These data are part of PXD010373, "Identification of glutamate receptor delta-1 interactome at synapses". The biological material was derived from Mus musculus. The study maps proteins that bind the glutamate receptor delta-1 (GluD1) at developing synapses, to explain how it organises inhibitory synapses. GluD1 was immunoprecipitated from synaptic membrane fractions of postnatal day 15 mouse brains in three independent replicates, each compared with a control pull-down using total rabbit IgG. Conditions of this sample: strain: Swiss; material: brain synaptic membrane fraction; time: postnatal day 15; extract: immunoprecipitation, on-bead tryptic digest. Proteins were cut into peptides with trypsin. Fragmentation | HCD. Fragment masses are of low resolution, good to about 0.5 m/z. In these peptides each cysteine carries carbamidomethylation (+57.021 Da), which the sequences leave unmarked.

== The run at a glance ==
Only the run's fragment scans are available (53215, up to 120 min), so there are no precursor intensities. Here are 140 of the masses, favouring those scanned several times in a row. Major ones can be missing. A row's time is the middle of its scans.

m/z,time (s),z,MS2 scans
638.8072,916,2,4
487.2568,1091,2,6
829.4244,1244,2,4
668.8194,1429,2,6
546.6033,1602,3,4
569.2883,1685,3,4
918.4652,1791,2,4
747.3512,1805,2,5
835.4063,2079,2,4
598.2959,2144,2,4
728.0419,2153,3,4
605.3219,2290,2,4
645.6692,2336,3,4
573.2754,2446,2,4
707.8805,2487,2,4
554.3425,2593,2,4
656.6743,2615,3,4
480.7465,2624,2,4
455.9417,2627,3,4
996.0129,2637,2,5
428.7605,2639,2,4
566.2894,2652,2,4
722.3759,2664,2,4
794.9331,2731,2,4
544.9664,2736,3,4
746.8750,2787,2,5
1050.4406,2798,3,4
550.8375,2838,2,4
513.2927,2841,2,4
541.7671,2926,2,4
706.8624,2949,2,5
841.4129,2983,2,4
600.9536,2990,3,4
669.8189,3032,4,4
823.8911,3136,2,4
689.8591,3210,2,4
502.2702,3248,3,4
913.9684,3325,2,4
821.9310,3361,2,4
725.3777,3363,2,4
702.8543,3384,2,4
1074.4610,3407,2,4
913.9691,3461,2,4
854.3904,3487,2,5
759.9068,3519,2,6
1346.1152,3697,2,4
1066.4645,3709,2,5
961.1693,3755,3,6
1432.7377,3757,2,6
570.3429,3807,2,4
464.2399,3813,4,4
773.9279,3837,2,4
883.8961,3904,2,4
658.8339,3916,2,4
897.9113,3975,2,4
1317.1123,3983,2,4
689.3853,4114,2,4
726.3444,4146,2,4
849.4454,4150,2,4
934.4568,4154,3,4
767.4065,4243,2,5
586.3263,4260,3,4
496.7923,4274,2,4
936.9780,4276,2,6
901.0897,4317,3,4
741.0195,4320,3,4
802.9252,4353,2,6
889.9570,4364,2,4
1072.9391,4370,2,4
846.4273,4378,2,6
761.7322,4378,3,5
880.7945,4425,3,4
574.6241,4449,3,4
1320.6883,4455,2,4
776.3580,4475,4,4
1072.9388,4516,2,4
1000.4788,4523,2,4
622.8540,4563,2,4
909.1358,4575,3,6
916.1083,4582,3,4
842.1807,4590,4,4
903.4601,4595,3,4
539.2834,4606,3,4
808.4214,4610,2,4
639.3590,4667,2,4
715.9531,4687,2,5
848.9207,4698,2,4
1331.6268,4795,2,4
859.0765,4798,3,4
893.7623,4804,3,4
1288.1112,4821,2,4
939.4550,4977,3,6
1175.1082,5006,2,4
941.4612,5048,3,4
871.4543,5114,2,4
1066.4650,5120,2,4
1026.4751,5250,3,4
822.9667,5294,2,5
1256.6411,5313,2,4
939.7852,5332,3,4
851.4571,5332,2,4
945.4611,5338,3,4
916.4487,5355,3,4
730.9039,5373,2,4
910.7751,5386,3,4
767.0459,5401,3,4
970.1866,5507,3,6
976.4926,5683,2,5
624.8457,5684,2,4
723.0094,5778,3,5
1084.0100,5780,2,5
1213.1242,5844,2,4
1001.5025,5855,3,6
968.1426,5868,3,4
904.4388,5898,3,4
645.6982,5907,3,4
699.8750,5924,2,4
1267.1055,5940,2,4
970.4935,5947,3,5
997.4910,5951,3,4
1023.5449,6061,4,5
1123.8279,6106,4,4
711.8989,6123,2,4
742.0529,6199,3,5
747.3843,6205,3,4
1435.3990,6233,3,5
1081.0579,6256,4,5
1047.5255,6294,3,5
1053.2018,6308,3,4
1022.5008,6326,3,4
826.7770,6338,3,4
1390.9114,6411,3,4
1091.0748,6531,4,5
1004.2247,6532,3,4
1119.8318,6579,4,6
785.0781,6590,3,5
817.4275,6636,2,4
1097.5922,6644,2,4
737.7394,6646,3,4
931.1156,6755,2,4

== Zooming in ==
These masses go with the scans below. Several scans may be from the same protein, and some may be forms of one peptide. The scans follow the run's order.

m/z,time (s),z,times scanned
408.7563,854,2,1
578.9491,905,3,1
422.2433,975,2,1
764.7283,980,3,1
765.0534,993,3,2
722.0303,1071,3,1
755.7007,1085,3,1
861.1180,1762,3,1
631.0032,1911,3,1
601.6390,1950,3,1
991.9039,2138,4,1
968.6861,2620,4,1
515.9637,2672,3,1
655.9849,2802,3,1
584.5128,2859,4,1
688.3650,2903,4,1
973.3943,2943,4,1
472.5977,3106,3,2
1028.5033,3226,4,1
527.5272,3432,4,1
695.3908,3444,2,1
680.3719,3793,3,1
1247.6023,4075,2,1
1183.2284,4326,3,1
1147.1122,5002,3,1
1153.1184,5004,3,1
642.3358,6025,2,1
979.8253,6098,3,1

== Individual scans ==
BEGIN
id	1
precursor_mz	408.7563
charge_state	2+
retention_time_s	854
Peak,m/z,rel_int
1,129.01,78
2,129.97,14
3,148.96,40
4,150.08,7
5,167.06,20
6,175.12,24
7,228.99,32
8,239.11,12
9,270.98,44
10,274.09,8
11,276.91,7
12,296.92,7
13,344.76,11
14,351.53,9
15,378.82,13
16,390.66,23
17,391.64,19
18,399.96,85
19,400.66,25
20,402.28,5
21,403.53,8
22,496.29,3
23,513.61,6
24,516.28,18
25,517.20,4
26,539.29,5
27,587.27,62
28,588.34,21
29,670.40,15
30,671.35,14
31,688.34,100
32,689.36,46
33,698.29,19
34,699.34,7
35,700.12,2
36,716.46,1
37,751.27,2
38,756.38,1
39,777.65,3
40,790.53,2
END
Fragment assignments:
175.12	y1
274.09	y2
402.28	y3
516.28	y4
587.27	y5
688.34	y6
344.76	y6++
670.40	y6-H2O
399.96	precursor-H2O++
400.66	precursor-NH3++
517.20	y4 isotope
588.34	y5 isotope
689.36	y6 isotope
Top candidate: KTANKVR
Reliability: firm, 99%
Protein: Syntaxin-1B (Stx1b, P61264) (or a close relative)

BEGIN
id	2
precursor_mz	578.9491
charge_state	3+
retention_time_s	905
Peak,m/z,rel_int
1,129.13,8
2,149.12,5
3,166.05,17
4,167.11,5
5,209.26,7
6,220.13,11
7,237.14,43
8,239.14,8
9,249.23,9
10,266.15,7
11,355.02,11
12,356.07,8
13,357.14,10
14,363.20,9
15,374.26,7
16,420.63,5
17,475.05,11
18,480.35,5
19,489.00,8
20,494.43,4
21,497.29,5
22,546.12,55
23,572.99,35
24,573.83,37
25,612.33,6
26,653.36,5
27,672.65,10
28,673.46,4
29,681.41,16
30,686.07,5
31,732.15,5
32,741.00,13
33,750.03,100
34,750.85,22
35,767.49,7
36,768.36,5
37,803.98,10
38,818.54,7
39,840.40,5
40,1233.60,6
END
Fragment assignments:
497.29	y4
249.23	y4++
612.33	y5
363.20	y6++
840.40	y7
420.63	y7++
1233.60	y10
681.41	y11++
750.03	y12++
818.54	y13++
546.12	y13+++
237.14	b2
374.26	b3
129.13	y1-H2O
480.35	y4-NH3
741.00	y12-H2O++
220.13	b2-NH3
357.14	b3-NH3
209.26	a2
672.65	y11-H2O++ or y11-NH3++
572.99	precursor-H2O+++
Top candidate: VHHQTYEDIDRHGK
Reliability: firm, 99%
Protein: Small ribosomal subunit protein mS22 (Mrps22, Q9CXW2)

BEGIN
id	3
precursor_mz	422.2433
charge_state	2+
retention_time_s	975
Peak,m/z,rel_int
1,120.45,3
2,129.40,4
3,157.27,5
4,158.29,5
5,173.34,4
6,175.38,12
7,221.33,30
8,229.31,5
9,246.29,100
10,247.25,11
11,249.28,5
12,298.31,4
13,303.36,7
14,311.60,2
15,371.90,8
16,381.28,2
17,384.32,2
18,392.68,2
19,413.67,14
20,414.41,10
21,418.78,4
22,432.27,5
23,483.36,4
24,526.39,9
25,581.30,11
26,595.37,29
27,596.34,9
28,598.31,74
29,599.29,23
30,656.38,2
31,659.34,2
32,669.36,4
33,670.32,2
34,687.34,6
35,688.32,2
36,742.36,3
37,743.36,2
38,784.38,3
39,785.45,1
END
Fragment assignments:
246.29	y2
687.34	y7
384.32	b4
483.36	b5
598.31	b6
581.30	b6-NH3
599.29	b6 isotope
688.32	y7 isotope
Top candidate: RLGGVDAR
Reliability: good, 90%
Protein: Protein HEXIM1 (Hexim1, Q8R409)

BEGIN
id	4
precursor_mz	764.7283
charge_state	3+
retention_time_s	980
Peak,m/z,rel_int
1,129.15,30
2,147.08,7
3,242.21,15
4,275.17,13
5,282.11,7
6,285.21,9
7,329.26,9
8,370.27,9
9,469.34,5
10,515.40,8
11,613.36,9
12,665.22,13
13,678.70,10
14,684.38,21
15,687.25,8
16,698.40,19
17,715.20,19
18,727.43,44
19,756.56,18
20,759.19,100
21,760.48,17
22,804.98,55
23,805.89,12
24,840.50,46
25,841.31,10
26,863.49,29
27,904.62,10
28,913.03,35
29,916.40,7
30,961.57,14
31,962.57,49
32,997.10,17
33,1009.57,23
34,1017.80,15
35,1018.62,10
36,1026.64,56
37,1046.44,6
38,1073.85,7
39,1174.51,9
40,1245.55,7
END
Fragment assignments:
147.08	y1
275.17	y2
756.56	y14++
804.98	y15++
840.50	y16++
904.62	y17++
961.57	y18++
997.10	y19++
665.22	y19+++
1046.44	y20++
698.40	y20+++
727.43	y21+++
613.36	b6
684.38	b7
916.40	b18++
1009.57	b20++
1073.85	b21++
129.15	y1-H2O
282.11	b3-H2O
Top candidate: LSVANKAPGTEGQQHQANGEKK
Reliability: firm, 99%
Protein: Protein lifeguard 2 (Faim2, Q8K097)

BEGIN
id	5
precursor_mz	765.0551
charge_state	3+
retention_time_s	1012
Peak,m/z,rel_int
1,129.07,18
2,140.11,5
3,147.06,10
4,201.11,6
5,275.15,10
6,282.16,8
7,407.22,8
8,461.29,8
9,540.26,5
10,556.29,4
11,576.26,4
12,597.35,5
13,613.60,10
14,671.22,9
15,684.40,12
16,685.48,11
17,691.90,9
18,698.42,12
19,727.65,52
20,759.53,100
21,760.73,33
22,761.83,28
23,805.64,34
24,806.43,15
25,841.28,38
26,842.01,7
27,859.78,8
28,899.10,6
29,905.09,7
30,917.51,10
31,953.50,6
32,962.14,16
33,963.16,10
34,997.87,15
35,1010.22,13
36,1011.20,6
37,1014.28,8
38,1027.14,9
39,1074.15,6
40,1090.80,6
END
Compared with scan 4, the neutral mass is about 0.98 Da heavier. Recurring here: that scan's b7, b21++, y1, y2, y17++, y20+++ and y21+++.
Fragment assignments:
147.06	y1
275.15	y2
461.29	y4
576.26	y5
613.60	y11++
805.64	y15++
841.28	y16++
905.09	y17++
962.14	y18++
997.87	y19++
698.42	y20+++
1090.80	y21++
727.65	y21+++
201.11	b2
684.40	b7
859.78	b17++
1010.22	b20++
1074.15	b21++
129.07	y1-H2O
282.16	b3-H2O
Top candidate: LSVANKAPGTEGQQHQAN[Deamidated]GEKK
Reliability: good, 85%
Lower-ranked matches: LSVANKAPGTEGQQ[Deamidated]HQANGEKK [speculative, 5%]; LSVANKAPGTEGQ[Deamidated]QHQANGEKK [speculative, 5%]
Too few site-determining ions to place the modification firmly.
Protein: Protein lifeguard 2 (Faim2, Q8K097)

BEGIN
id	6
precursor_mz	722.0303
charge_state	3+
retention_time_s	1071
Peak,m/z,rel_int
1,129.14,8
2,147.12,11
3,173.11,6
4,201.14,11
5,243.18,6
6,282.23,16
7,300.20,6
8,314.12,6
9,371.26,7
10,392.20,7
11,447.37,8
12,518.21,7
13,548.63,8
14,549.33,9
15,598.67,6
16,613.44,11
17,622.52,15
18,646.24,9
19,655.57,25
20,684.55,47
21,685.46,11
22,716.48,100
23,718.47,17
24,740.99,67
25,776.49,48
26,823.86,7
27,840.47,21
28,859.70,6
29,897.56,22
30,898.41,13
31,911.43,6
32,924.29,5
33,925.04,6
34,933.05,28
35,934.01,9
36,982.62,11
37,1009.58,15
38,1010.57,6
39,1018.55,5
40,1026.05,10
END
Relative to scan 4, this peptide measures about 128.09 Da lighter. Shared peaks include that scan's b20++ and y1. Shifted by that mass, divided by the ion's charge: scan 4's y15++ to 740.99 (y14++ here), y16++ to 776.49 (y15++ here), y17++ to 840.47 (y16++ here), y18++ to 897.56 (y17++ here), y19++ to 933.05 (y18++ here).
Fragment assignments:
147.12	y1
447.37	y4
518.21	y5
646.24	y6
392.20	y7++
911.43	y8
548.63	y10++
740.99	y14++
776.49	y15++
840.47	y16++
897.56	y17++
598.67	y17+++
933.05	y18++
622.52	y18+++
982.62	y19++
1026.05	y20++
201.14	b2
300.20	b3
371.26	b4
243.18	b5++
823.86	b16++
859.70	b17++
1009.58	b20++
129.14	y1-H2O
282.23	b3-H2O
173.11	a2
613.44	b6 or y11++
655.57	y19+++ or y12-NH3++
684.55	b7 or y20+++
716.48	precursor-H2O+++
Top candidate: LSVANKAPGTEGQQHQANGEK
Reliability: firm, 99%
Protein: Protein lifeguard 2 (Faim2, Q8K097)

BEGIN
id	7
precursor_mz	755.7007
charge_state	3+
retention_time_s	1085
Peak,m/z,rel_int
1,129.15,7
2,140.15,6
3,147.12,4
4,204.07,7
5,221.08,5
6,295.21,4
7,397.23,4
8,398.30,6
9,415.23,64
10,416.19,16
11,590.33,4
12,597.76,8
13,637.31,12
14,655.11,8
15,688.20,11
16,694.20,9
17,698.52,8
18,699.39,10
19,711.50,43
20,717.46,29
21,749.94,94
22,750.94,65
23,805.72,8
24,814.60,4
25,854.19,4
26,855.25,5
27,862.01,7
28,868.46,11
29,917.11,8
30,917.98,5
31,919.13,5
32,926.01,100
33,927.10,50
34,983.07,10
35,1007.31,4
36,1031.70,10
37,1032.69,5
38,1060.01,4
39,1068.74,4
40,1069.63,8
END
Fragment assignments:
147.12	y1
204.07	y2
415.23	y4
919.13	y16++
983.07	y17++
694.20	y18+++
868.46	b15++
926.01	b16++
129.15	y1-H2O
397.23	y4-H2O
917.11	b16-H2O++
688.20	b18+++ or y18-H2O+++
1031.70	b18++ or y18-H2O++
749.94	precursor-H2O+++
416.19	y4 isotope
Top candidate: KGDQELHGDQTRIQEDPNGK
Reliability: good, 90%
Protein: Cell adhesion molecule 3 (Cadm3, Q99N28)

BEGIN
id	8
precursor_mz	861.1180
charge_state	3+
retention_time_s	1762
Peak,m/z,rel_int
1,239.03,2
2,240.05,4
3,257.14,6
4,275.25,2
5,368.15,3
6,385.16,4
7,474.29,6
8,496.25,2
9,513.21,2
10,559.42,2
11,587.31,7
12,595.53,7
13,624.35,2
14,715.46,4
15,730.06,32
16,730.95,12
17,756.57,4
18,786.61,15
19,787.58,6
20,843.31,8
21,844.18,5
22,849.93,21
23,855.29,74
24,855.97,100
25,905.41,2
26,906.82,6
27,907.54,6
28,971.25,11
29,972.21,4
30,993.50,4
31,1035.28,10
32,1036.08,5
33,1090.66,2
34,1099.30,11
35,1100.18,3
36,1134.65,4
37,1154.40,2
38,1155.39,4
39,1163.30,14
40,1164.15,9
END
Fragment assignments:
905.41	y7
595.53	y9++
730.06	y12++
786.61	y13++
843.31	y14++
971.25	y16++
1035.28	y17++
1099.30	y18++
1163.30	y19++
257.14	b2
385.16	b3
513.21	b4
240.05	b2-NH3
368.15	b3-NH3
496.25	b4-NH3
624.35	b5-NH3
993.50	b8-NH3
855.29	precursor-H2O+++
Top candidate: QQQQQQQILPGDRKPLYHYGR
Reliability: firm, 99%
Protein: Misshapen-like kinase 1 (Mink1, Q9JM52)

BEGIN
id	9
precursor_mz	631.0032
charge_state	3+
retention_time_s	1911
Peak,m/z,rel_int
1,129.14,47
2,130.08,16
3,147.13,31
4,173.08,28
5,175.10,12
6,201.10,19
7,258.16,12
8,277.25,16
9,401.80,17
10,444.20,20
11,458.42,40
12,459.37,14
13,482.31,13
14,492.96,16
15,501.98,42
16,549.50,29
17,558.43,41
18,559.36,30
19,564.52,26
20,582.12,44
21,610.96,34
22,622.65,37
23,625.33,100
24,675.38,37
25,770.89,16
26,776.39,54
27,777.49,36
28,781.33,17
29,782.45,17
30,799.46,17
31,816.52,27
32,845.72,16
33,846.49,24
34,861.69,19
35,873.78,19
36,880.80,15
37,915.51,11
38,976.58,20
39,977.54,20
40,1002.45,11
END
Fragment assignments:
147.13	y1
675.38	y6
776.39	y7
976.58	y9
816.52	y14++
880.80	y15++
401.80	b6++
915.51	b7
458.42	b7++
1002.45	b8
558.43	b9++
129.14	y1-H2O
258.16	y2-NH3
492.96	b8-H2O++
549.50	b9-H2O++
625.33	precursor-H2O+++
Top candidate: MKERQELSLTEASLQK
Reliability: firm, 99%
Protein: Unconventional myosin-X (Myo10, F8VQB6)

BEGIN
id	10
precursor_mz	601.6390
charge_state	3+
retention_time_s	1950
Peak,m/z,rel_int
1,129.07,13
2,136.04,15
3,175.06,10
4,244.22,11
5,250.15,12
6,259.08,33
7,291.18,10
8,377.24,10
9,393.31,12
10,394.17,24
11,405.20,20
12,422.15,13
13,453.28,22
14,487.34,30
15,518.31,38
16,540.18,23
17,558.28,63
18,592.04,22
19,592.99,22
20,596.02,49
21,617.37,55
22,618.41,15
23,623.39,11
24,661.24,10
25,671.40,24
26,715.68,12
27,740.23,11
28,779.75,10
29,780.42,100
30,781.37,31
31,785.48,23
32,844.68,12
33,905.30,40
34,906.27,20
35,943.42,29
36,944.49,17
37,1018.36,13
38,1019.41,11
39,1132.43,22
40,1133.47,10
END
Fragment assignments:
244.22	y2
487.34	y4
558.28	y5
671.40	y6
785.48	y7
393.31	y7++
661.24	b5
905.30	b7
453.28	b7++
1018.36	b8
1132.43	b9
623.39	b10++
780.42	b13++
129.07	y1-H2O
136.04	Imm-Y
906.27	b7 isotope
1133.47	b9 isotope
Top candidate: YRDPEEDLNLASRPK
Reliability: firm, 99%
Protein: G-protein coupled receptor-associated sorting protein 2 (Gprasp2, Q8BUY8)

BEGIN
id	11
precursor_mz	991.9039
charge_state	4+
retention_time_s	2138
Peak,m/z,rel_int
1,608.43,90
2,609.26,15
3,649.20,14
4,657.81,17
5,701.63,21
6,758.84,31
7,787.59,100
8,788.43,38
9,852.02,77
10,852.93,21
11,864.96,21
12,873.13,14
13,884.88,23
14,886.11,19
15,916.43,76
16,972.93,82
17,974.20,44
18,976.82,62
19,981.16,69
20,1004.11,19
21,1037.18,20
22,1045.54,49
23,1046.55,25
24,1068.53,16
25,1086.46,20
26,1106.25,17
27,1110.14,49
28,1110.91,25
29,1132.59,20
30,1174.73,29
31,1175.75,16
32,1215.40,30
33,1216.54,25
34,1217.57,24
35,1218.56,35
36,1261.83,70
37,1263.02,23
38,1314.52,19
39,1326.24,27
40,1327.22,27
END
Fragment assignments:
758.84	y15++
787.59	y16++
852.02	y17++
916.43	y18++
981.16	y19++
1045.54	y20++
1110.14	y21++
1174.73	y22++
1261.83	y24++
1326.24	y25++
1086.46	b10
1314.52	b12
657.81	b12++
608.43	b11++ or y12++
1215.40	y12 or b11
Top candidate: KAMDYSSSSEEVESSEEEEEEGDGEPSEGSRDTPGGR
Reliability: good, 90%
Protein: Misshapen-like kinase 1 (Mink1, Q9JM52)

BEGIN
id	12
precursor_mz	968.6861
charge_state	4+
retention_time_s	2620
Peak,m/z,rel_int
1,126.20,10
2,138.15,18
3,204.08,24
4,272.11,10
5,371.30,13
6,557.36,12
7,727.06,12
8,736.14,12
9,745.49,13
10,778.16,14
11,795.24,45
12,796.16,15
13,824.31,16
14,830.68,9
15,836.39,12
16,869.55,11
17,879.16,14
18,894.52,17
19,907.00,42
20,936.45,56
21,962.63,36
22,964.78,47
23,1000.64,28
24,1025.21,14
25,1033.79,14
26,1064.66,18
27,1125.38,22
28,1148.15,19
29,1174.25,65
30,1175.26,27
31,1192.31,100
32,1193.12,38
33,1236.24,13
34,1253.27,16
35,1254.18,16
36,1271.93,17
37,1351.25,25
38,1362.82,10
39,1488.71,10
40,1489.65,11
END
Fragment assignments: none made
Top candidate: no peptide assigned

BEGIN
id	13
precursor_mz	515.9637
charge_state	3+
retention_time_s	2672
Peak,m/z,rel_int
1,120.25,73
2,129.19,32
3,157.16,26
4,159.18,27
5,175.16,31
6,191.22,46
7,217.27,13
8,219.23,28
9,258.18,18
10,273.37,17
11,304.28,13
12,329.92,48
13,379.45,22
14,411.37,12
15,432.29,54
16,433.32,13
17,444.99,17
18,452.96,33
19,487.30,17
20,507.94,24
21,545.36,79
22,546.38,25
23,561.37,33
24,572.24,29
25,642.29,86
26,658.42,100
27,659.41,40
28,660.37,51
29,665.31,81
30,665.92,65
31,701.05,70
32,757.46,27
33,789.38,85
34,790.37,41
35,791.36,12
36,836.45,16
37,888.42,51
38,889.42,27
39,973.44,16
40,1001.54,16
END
Fragment assignments:
175.16	y1
304.28	y2
432.29	y3
545.36	y4
273.37	y4++
658.42	y5
329.92	y5++
757.46	y6
379.45	y6++
452.96	y7++
660.37	y11++
642.29	b6
789.38	b7
888.42	b8
444.99	b8++
1001.54	b9
157.16	y1-H2O
129.19	a1
120.25	Imm-F
433.32	y3 isotope
546.38	y4 isotope
659.41	y5 isotope
790.37	b7 isotope
889.42	b8 isotope
Top candidate: RAIGEDFVLLKER
Reliability: firm, 99%
Protein: Misshapen-like kinase 1 (Mink1, Q9JM52)

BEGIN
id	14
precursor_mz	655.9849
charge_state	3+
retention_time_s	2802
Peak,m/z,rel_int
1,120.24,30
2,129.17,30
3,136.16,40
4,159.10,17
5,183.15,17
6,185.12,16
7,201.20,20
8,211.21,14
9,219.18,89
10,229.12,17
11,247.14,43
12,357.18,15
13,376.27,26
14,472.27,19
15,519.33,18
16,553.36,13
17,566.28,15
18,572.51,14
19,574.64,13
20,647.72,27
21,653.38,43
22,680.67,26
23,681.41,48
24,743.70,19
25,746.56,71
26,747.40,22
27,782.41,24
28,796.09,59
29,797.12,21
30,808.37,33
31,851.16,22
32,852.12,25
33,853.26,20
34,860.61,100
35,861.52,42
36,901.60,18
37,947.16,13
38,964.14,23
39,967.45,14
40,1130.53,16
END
Fragment assignments:
553.36	y4
681.41	y5
782.41	y6
967.45	y8
1130.53	y9
566.28	y9++
680.67	y11++
746.56	y12++
796.09	y13++
860.61	y14++
247.14	b2
376.27	b3
229.12	b2-H2O
219.18	a2
808.37	a7
120.24	Imm-F
136.16	Imm-Y
Top candidate: FVEVMTEYNATQSKYR
Reliability: firm, 99%
Protein: Syntaxin-1B (Stx1b, P61264)

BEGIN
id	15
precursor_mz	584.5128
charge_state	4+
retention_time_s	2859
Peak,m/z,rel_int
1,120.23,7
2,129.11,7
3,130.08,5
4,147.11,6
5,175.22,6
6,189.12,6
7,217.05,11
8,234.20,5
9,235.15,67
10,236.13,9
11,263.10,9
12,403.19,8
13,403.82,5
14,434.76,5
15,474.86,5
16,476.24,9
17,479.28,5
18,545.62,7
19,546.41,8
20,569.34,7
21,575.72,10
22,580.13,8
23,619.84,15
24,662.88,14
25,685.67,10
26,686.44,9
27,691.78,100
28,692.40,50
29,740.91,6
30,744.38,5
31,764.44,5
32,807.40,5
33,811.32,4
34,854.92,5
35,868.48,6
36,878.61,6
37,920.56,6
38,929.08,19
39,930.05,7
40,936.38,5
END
Fragment assignments:
147.11	y1
234.20	y2
807.40	y7
936.38	y8
878.61	y14++
662.88	y16+++
263.10	b2
129.11	y1-H2O
217.05	y2-NH3
235.15	a2
619.84	y15+++ or b15+++
929.08	b15++ or y15++
120.23	Imm-F
Top candidate: DFSETYERYHAESLQNMSK
Reliability: firm, 99%
Protein: Protein HEXIM1 (Hexim1, Q8R409)

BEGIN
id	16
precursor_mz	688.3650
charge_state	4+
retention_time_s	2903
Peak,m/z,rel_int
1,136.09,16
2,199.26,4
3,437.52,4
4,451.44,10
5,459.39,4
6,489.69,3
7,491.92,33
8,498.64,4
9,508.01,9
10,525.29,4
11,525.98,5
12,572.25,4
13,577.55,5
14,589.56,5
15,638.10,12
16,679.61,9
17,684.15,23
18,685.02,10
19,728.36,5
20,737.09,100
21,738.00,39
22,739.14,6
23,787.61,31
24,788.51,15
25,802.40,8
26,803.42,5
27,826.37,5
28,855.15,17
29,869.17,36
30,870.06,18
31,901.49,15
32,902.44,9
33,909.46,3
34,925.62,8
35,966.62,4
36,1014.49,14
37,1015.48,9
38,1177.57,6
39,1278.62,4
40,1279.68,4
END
Fragment assignments:
638.10	y11++
459.39	y12+++
737.09	y13++
491.92	y13+++
787.61	y14++
525.29	y14+++
869.17	y15++
925.62	y16++
855.15	y22+++
802.40	b7
901.49	b8
451.44	b8++
508.01	b9++
1177.57	b10
589.56	b10++
1278.62	b11
679.61	b12-H2O++ or y12-H2O++
684.15	precursor-H2O++++
136.09	Imm-Y
902.44	b8 isotope
Top candidate: STSQRIEVLYTPTAMIRPEPAHPR
Reliability: good, 90%
Protein: Cell adhesion molecule 3 (Cadm3, Q99N28)

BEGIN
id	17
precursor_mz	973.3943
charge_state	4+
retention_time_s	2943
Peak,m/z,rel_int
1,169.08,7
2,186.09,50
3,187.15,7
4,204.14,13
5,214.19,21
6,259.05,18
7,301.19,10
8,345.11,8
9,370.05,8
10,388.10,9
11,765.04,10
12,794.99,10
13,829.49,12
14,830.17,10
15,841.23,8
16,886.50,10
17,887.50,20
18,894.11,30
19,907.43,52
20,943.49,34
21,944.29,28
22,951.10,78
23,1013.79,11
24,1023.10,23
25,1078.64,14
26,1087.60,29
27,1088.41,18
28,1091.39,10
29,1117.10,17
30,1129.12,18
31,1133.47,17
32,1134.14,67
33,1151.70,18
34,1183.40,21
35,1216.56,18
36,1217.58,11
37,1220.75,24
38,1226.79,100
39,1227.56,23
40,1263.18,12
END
Fragment assignments:
204.14	y2
765.04	y13++
829.49	y14++
894.11	y15++
1023.10	y17++
1087.60	y18++
1216.56	y20++
1226.79	y30+++
214.19	b2
345.11	b3
886.50	b7
794.99	b13++
1078.64	y18-H2O++
186.09	a2 or y2-H2O
Top candidate: NVMYLHQEGEEEEEEEEEEEDGEEIEQEHEGK
Reliability: good, 90%
Protein: SPRY domain containing 3 (Spryd3, E9Q9B3)

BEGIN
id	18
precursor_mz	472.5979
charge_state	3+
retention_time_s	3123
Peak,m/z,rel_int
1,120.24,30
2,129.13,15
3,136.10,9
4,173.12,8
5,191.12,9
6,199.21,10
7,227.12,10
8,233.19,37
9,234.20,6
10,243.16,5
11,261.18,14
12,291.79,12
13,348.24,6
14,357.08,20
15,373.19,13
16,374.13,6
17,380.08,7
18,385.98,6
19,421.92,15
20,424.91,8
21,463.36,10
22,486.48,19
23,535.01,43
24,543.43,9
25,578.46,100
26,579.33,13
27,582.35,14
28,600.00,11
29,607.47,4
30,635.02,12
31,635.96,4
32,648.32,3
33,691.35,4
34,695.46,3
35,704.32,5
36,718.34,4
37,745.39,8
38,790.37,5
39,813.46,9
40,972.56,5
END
Fragment assignments:
582.35	y5
291.79	y5++
695.46	y6
421.92	y7++
486.48	y8++
535.01	y9++
357.08	y9+++
578.46	y10++
385.98	y10+++
635.02	y11++
261.18	b2
233.19	a2
120.24	Imm-F
Top candidate: FLSPEFIPPRGR
Reliability: firm, 99%
Protein: Large ribosomal subunit protein bL19m (Mrpl19, Q9D338)

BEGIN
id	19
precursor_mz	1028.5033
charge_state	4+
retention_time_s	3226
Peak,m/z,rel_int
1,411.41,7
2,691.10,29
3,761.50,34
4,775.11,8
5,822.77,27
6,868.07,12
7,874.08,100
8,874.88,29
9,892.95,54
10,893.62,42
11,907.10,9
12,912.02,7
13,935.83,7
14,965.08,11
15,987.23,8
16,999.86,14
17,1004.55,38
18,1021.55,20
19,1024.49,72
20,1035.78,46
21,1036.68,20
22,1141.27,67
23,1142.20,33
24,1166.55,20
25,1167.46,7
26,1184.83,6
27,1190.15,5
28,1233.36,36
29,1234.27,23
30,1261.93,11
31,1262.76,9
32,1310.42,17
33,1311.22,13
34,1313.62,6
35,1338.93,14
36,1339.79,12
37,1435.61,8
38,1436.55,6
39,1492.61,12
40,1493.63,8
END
Fragment assignments:
411.41	y7++
987.23	y17++
1035.78	y18++
1141.27	y20++
761.50	y20+++
1184.83	y21++
1233.36	y22++
822.77	y22+++
1261.93	y23++
1310.42	y24++
874.08	y24+++
1338.93	y25++
892.95	y25+++
935.83	y26+++
1435.61	b13
1492.61	b14
775.11	b16-H3PO4++
907.10	b18-H2O++
1436.55	b13 isotope
1493.63	b14 isotope
Top candidate: GAVIRQNS[Phospho]DPTSEGPGPSPNPPSWVRPDNEAPPKVPQR
Reliability: tentative, 45%
Lower-ranked matches: GAVIRQNSDPTS[Phospho]EGPGPSPNPPSWVRPDNEAPPKVPQR [speculative, 20%]; GAVIRQNSDPT[Phospho]SEGPGPSPNPPSWVRPDNEAPPKVPQR [speculative, 15%]
Too few site-determining ions to place the modification firmly.
Protein: Misshapen-like kinase 1 (Mink1, Q9JM52), if the peptide is right

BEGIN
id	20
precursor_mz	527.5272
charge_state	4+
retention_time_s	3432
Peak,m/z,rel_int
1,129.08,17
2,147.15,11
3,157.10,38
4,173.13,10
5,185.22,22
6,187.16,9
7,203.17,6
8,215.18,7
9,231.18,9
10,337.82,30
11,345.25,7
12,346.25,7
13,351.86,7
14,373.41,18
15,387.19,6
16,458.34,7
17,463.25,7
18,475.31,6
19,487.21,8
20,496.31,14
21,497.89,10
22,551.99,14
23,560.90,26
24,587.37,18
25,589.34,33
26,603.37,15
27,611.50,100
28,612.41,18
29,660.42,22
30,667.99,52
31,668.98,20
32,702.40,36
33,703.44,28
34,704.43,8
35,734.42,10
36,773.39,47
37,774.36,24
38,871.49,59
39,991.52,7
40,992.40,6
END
Fragment assignments:
147.15	y1
346.25	y3
475.31	y4
603.37	y5
734.42	y6
991.52	y8
496.31	y8++
560.90	y9++
611.50	y10++
667.99	y11++
589.34	b5
702.40	b6
351.86	b6++
773.39	b7
387.19	b7++
129.08	y1-H2O
458.34	y4-NH3
551.99	y9-H2O++
774.36	b7 isotope
992.40	y8 isotope
Top candidate: GIRFDLALTEEQMKEAQK
Reliability: firm, 99%
Protein: Large ribosomal subunit protein bL19m (Mrpl19, Q9D338)

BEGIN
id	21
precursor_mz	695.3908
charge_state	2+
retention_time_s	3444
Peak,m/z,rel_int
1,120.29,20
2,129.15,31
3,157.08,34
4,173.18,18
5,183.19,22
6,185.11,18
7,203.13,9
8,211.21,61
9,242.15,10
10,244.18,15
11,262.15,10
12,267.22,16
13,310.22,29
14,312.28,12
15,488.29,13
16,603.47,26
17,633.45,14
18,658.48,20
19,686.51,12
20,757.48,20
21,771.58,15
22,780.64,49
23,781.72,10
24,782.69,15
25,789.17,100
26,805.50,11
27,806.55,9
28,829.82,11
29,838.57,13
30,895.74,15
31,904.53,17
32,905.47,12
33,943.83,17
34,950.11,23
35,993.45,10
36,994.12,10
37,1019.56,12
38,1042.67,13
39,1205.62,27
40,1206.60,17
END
Fragment assignments:
658.48	y5
757.48	y6
904.53	y7
1019.56	y8
1205.62	y10
603.47	y10++
185.11	b2
242.15	b3
157.08	a2
686.51	precursor-H2O++
905.47	y7 isotope
1206.60	y10 isotope
Top candidate: AIGEDFVLLKER
Reliability: firm, 99%
Protein: Misshapen-like kinase 1 (Mink1, Q9JM52)

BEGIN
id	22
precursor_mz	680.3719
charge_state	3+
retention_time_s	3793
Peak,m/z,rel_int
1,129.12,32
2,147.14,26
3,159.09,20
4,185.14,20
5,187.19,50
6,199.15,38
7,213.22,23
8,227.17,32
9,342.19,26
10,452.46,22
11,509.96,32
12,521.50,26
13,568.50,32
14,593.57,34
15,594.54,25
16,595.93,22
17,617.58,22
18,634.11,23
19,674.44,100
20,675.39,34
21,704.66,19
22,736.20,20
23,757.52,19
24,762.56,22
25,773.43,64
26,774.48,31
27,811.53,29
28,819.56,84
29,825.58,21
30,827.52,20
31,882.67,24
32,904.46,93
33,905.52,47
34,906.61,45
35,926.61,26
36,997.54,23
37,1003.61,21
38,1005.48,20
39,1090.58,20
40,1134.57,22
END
Fragment assignments:
147.14	y1
617.58	y6
674.44	y7
773.43	y8
904.46	y9
1003.61	y10
1090.58	y11
568.50	b11++
634.11	b12++
825.58	b16++
509.96	b10-H2O++
129.12	y1-H2O or b2++
675.39	y7 isotope
774.48	y8 isotope
905.52	y9 isotope
Top candidate: QKQPEIGPASVMVGNLVSGK
Reliability: firm, 99%
Protein: Disco interacting protein 2 homolog C (Dip2c, E9PWR4)

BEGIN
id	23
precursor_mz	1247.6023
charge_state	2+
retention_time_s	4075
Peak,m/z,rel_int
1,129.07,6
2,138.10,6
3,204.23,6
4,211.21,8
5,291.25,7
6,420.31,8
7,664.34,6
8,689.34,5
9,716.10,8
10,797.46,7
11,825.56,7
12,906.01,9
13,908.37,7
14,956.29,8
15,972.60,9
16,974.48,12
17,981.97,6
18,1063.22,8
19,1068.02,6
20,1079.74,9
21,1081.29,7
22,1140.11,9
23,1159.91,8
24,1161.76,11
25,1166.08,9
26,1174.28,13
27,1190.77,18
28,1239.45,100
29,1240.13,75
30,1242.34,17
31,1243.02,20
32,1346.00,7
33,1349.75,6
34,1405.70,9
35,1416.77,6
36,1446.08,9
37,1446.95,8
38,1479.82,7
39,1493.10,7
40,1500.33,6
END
Fragment assignments:
204.23	y2
291.25	y3
420.31	y4
664.34	y6
908.37	y8
129.07	y1-H2O
972.60	a9
1239.45	precursor-NH3++
Top candidate: QLEITGRTTTNEELEDMLESGK
Reliability: good, 90%
Protein: Syntaxin-1B (Stx1b, P61264)

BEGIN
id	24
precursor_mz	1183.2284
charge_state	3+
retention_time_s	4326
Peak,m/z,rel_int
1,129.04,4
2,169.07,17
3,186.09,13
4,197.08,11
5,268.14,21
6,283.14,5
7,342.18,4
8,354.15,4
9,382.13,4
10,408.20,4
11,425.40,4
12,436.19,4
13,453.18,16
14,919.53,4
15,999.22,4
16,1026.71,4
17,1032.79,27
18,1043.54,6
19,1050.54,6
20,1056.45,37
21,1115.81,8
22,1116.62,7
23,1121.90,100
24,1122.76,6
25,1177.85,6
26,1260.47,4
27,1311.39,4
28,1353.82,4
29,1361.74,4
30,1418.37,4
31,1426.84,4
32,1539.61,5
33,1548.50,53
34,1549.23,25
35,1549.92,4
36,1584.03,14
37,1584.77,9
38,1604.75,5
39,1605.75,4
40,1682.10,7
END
Fragment assignments:
919.53	y8
1418.37	y24++
1548.50	y26++
1032.79	y26+++
1584.03	y27++
1056.45	y27+++
1682.10	y29++
1121.90	y29+++
186.09	b2
283.14	b3
382.13	b4
453.18	b5
129.04	y1-H2O
169.07	b2-NH3
436.19	b5-NH3
1426.84	b25-H2O++
354.15	a4
Top candidate: GQPVAPYNTTQFLMDDHDQEEPDLKTGLYPK
Reliability: good, 90%
Protein: Protein HEXIM1 (Hexim1, Q8R409)

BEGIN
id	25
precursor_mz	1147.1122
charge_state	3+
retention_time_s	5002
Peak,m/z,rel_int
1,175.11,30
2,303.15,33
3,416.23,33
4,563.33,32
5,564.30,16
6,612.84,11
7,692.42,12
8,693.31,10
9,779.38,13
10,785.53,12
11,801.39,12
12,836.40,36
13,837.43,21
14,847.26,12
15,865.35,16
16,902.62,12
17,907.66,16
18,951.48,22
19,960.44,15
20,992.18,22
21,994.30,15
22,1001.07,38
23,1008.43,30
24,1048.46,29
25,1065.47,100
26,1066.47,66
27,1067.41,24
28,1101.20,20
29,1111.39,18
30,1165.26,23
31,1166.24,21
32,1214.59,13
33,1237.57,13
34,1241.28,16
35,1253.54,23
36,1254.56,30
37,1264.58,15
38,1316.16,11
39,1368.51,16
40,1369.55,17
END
Fragment assignments:
175.11	y1
303.15	y2
416.23	y3
563.33	y4
692.42	y5
779.38	y6
836.40	y7
951.48	y8
1008.43	y9
1065.47	y10
1253.54	y12
1368.51	y13
785.53	y16++
907.66	y18++
1165.26	y23++
1214.59	y24++
865.35	b8
1111.39	b10
1369.55	b12
1048.46	y10-NH3
847.26	b8-H2O
994.30	b9-H2O
837.43	y7 isotope
1066.47	y10 isotope
Top candidate: SDDTSDEDFVEEAGEEDGGSDGMGGDGSEFLQR
Reliability: firm, 99%
Protein: Protein HEXIM1 (Hexim1, Q8R409)

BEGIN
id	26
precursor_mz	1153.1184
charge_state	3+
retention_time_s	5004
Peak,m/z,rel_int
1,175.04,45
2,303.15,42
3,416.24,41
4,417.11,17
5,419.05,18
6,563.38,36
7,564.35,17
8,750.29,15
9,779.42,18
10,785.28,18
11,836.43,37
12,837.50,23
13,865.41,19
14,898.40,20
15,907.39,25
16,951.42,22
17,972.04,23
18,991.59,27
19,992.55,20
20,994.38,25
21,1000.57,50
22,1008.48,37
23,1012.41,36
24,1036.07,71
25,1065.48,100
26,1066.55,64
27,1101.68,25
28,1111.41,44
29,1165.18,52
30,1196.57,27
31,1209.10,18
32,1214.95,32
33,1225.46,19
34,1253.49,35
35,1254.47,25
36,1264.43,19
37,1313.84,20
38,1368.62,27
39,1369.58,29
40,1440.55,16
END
Fragment assignments:
303.15	y2
416.24	y3
563.38	y4
779.42	y6
836.43	y7
951.42	y8
1008.48	y9
1065.48	y10
750.29	b7
865.41	b8
1012.41	b9
1111.41	b10
1369.58	b12
1440.55	b13
994.38	b9-H2O
175.04	y1 or a2
419.05	b4 or y7++
564.35	y4 isotope
837.50	y7 isotope
1066.55	y10 isotope
Top candidate: SDDTSDEDFVEEAGEEDGGSDGM[Oxidation]GGDGSEFLQR selected as M+2
Reliability: good, 90%
Protein: Protein HEXIM1 (Hexim1, Q8R409)

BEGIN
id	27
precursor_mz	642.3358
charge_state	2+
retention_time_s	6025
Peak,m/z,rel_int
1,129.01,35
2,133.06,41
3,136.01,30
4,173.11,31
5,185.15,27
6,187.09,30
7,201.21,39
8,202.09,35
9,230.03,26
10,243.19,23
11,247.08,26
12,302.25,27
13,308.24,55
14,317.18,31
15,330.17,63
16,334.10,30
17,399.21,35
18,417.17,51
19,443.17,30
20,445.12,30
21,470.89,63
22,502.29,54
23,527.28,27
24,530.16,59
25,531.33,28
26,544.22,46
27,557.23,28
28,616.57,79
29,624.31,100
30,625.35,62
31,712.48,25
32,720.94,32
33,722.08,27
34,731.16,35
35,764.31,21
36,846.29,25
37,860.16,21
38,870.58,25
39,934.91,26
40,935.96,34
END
Fragment assignments: none made
Top candidate: unidentified

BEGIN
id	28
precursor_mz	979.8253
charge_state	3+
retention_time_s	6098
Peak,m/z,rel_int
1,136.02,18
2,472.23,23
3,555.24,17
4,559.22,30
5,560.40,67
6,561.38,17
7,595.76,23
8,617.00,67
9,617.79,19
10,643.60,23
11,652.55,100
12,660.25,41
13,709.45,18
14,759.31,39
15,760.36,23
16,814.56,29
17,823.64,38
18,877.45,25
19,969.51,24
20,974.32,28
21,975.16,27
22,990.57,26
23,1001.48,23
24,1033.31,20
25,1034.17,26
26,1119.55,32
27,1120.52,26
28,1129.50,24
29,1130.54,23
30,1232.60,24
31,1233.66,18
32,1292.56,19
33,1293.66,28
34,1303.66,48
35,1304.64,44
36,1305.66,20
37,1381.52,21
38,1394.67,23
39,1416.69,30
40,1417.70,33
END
Fragment assignments:
472.23	y5
559.22	y6
660.25	y7
759.31	y8
1001.48	y10
1129.50	y11
1292.56	y12
877.45	b8
990.57	b9
1119.55	b10
560.40	b10++
1232.60	b11
617.00	b11++
1303.66	b12
652.55	b12++
823.64	b15++
1033.31	b18++
1381.52	b25++
814.56	b15-H2O++
1416.69	b13 or b26++
136.02	Imm-Y
760.36	y8 isotope
1120.52	b10 isotope
1304.64	b12 isotope
Top candidate: TEAQRGAYIELALQTYQEIVTSHSAAS
Reliability: firm, 99%
Protein: Small ribosomal subunit protein mS22 (Mrps22, Q9CXW2)

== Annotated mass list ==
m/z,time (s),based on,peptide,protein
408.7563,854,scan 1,KTANKVR,Stx1b (or a close relative)
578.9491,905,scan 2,VHHQTYEDIDRHGK,Mrps22
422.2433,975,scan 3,RLGGVDAR,Hexim1
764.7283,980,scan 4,LSVANKAPGTEGQQHQANGEKK,Faim2
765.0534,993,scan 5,LSVANKAPGTEGQQHQAN[Deamidated]GEKK (site uncertain),Faim2
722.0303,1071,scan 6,LSVANKAPGTEGQQHQANGEK,Faim2
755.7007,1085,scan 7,KGDQELHGDQTRIQEDPNGK,Cadm3
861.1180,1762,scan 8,QQQQQQQILPGDRKPLYHYGR,Mink1
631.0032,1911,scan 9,MKERQELSLTEASLQK,Myo10
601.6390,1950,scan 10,YRDPEEDLNLASRPK,Gprasp2
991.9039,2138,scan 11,KAMDYSSSSEEVESSEEEEEEGDGEPSEGSRDTPGGR,Mink1
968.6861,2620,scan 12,not assigned,-
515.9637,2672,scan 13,RAIGEDFVLLKER,Mink1
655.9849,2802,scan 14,FVEVMTEYNATQSKYR,Stx1b
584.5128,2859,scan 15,DFSETYERYHAESLQNMSK,Hexim1
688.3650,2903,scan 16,STSQRIEVLYTPTAMIRPEPAHPR,Cadm3
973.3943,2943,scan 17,NVMYLHQEGEEEEEEEEEEEDGEEIEQEHEGK,Spryd3
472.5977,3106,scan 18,FLSPEFIPPRGR,Mrpl19
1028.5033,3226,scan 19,GAVIRQNS[Phospho]DPTSEGPGPSPNPPSWVRPDNEAPPKVPQR (only a guess),"Mink1, if the peptide is right"
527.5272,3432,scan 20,GIRFDLALTEEQMKEAQK,Mrpl19
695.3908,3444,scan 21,AIGEDFVLLKER,Mink1
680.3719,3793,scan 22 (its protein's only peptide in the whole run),QKQPEIGPASVMVGNLVSGK,Dip2c (rests on one peptide)
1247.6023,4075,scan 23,QLEITGRTTTNEELEDMLESGK,Stx1b
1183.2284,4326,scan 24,GQPVAPYNTTQFLMDDHDQEEPDLKTGLYPK,Hexim1
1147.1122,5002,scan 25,SDDTSDEDFVEEAGEEDGGSDGMGGDGSEFLQR,Hexim1
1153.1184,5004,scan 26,SDDTSDEDFVEEAGEEDGGSDGM[Oxidation]GGDGSEFLQR selected as M+2,Hexim1
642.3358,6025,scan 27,not assigned,-
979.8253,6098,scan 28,TEAQRGAYIELALQTYQEIVTSHSAAS,Mrps22

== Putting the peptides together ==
- Scans 1, 14 and 23: 3 peptides of Syntaxin-1B (Stx1b, P61264). These scans cover residues 83-89, 126-141 and 151-172 of its 288 residues. 1 of the peptides could also come from a close relative.
- Scans 2 and 28: 2 peptides of Small ribosomal subunit protein mS22 (Mrps22, Q9CXW2). These scans cover residues 244-257 and 333-359 of its 359 residues.
- Scans 3, 15, 24, 25 and 26: 4 peptides of Protein HEXIM1 (Hexim1, Q8R409). These scans cover residues 194-224, 230-281 and 311-318 of its 356 residues.
- Scans 4, 5 and 6: 2 peptides of Protein lifeguard 2 (Faim2, Q8K097). These scans cover residues 6-27 of its 317 residues.
- Scans 7 and 16: 2 peptides of Cell adhesion molecule 3 (Cadm3, Q99N28). These scans cover residues 165-184 and 220-243 of its 396 residues.
- Scans 8, 11, 13 and 21: 4 peptides of Misshapen-like kinase 1 (Mink1, Q9JM52). These scans cover residues 491-511, 772-784 and 795-831 of its 1308 residues. Scan 19 may belong here too.
- Scans 18 and 20: 2 peptides of Large ribosomal subunit protein bL19m (Mrpl19, Q9D338). These scans cover residues 75-86 and 242-259 of its 292 residues.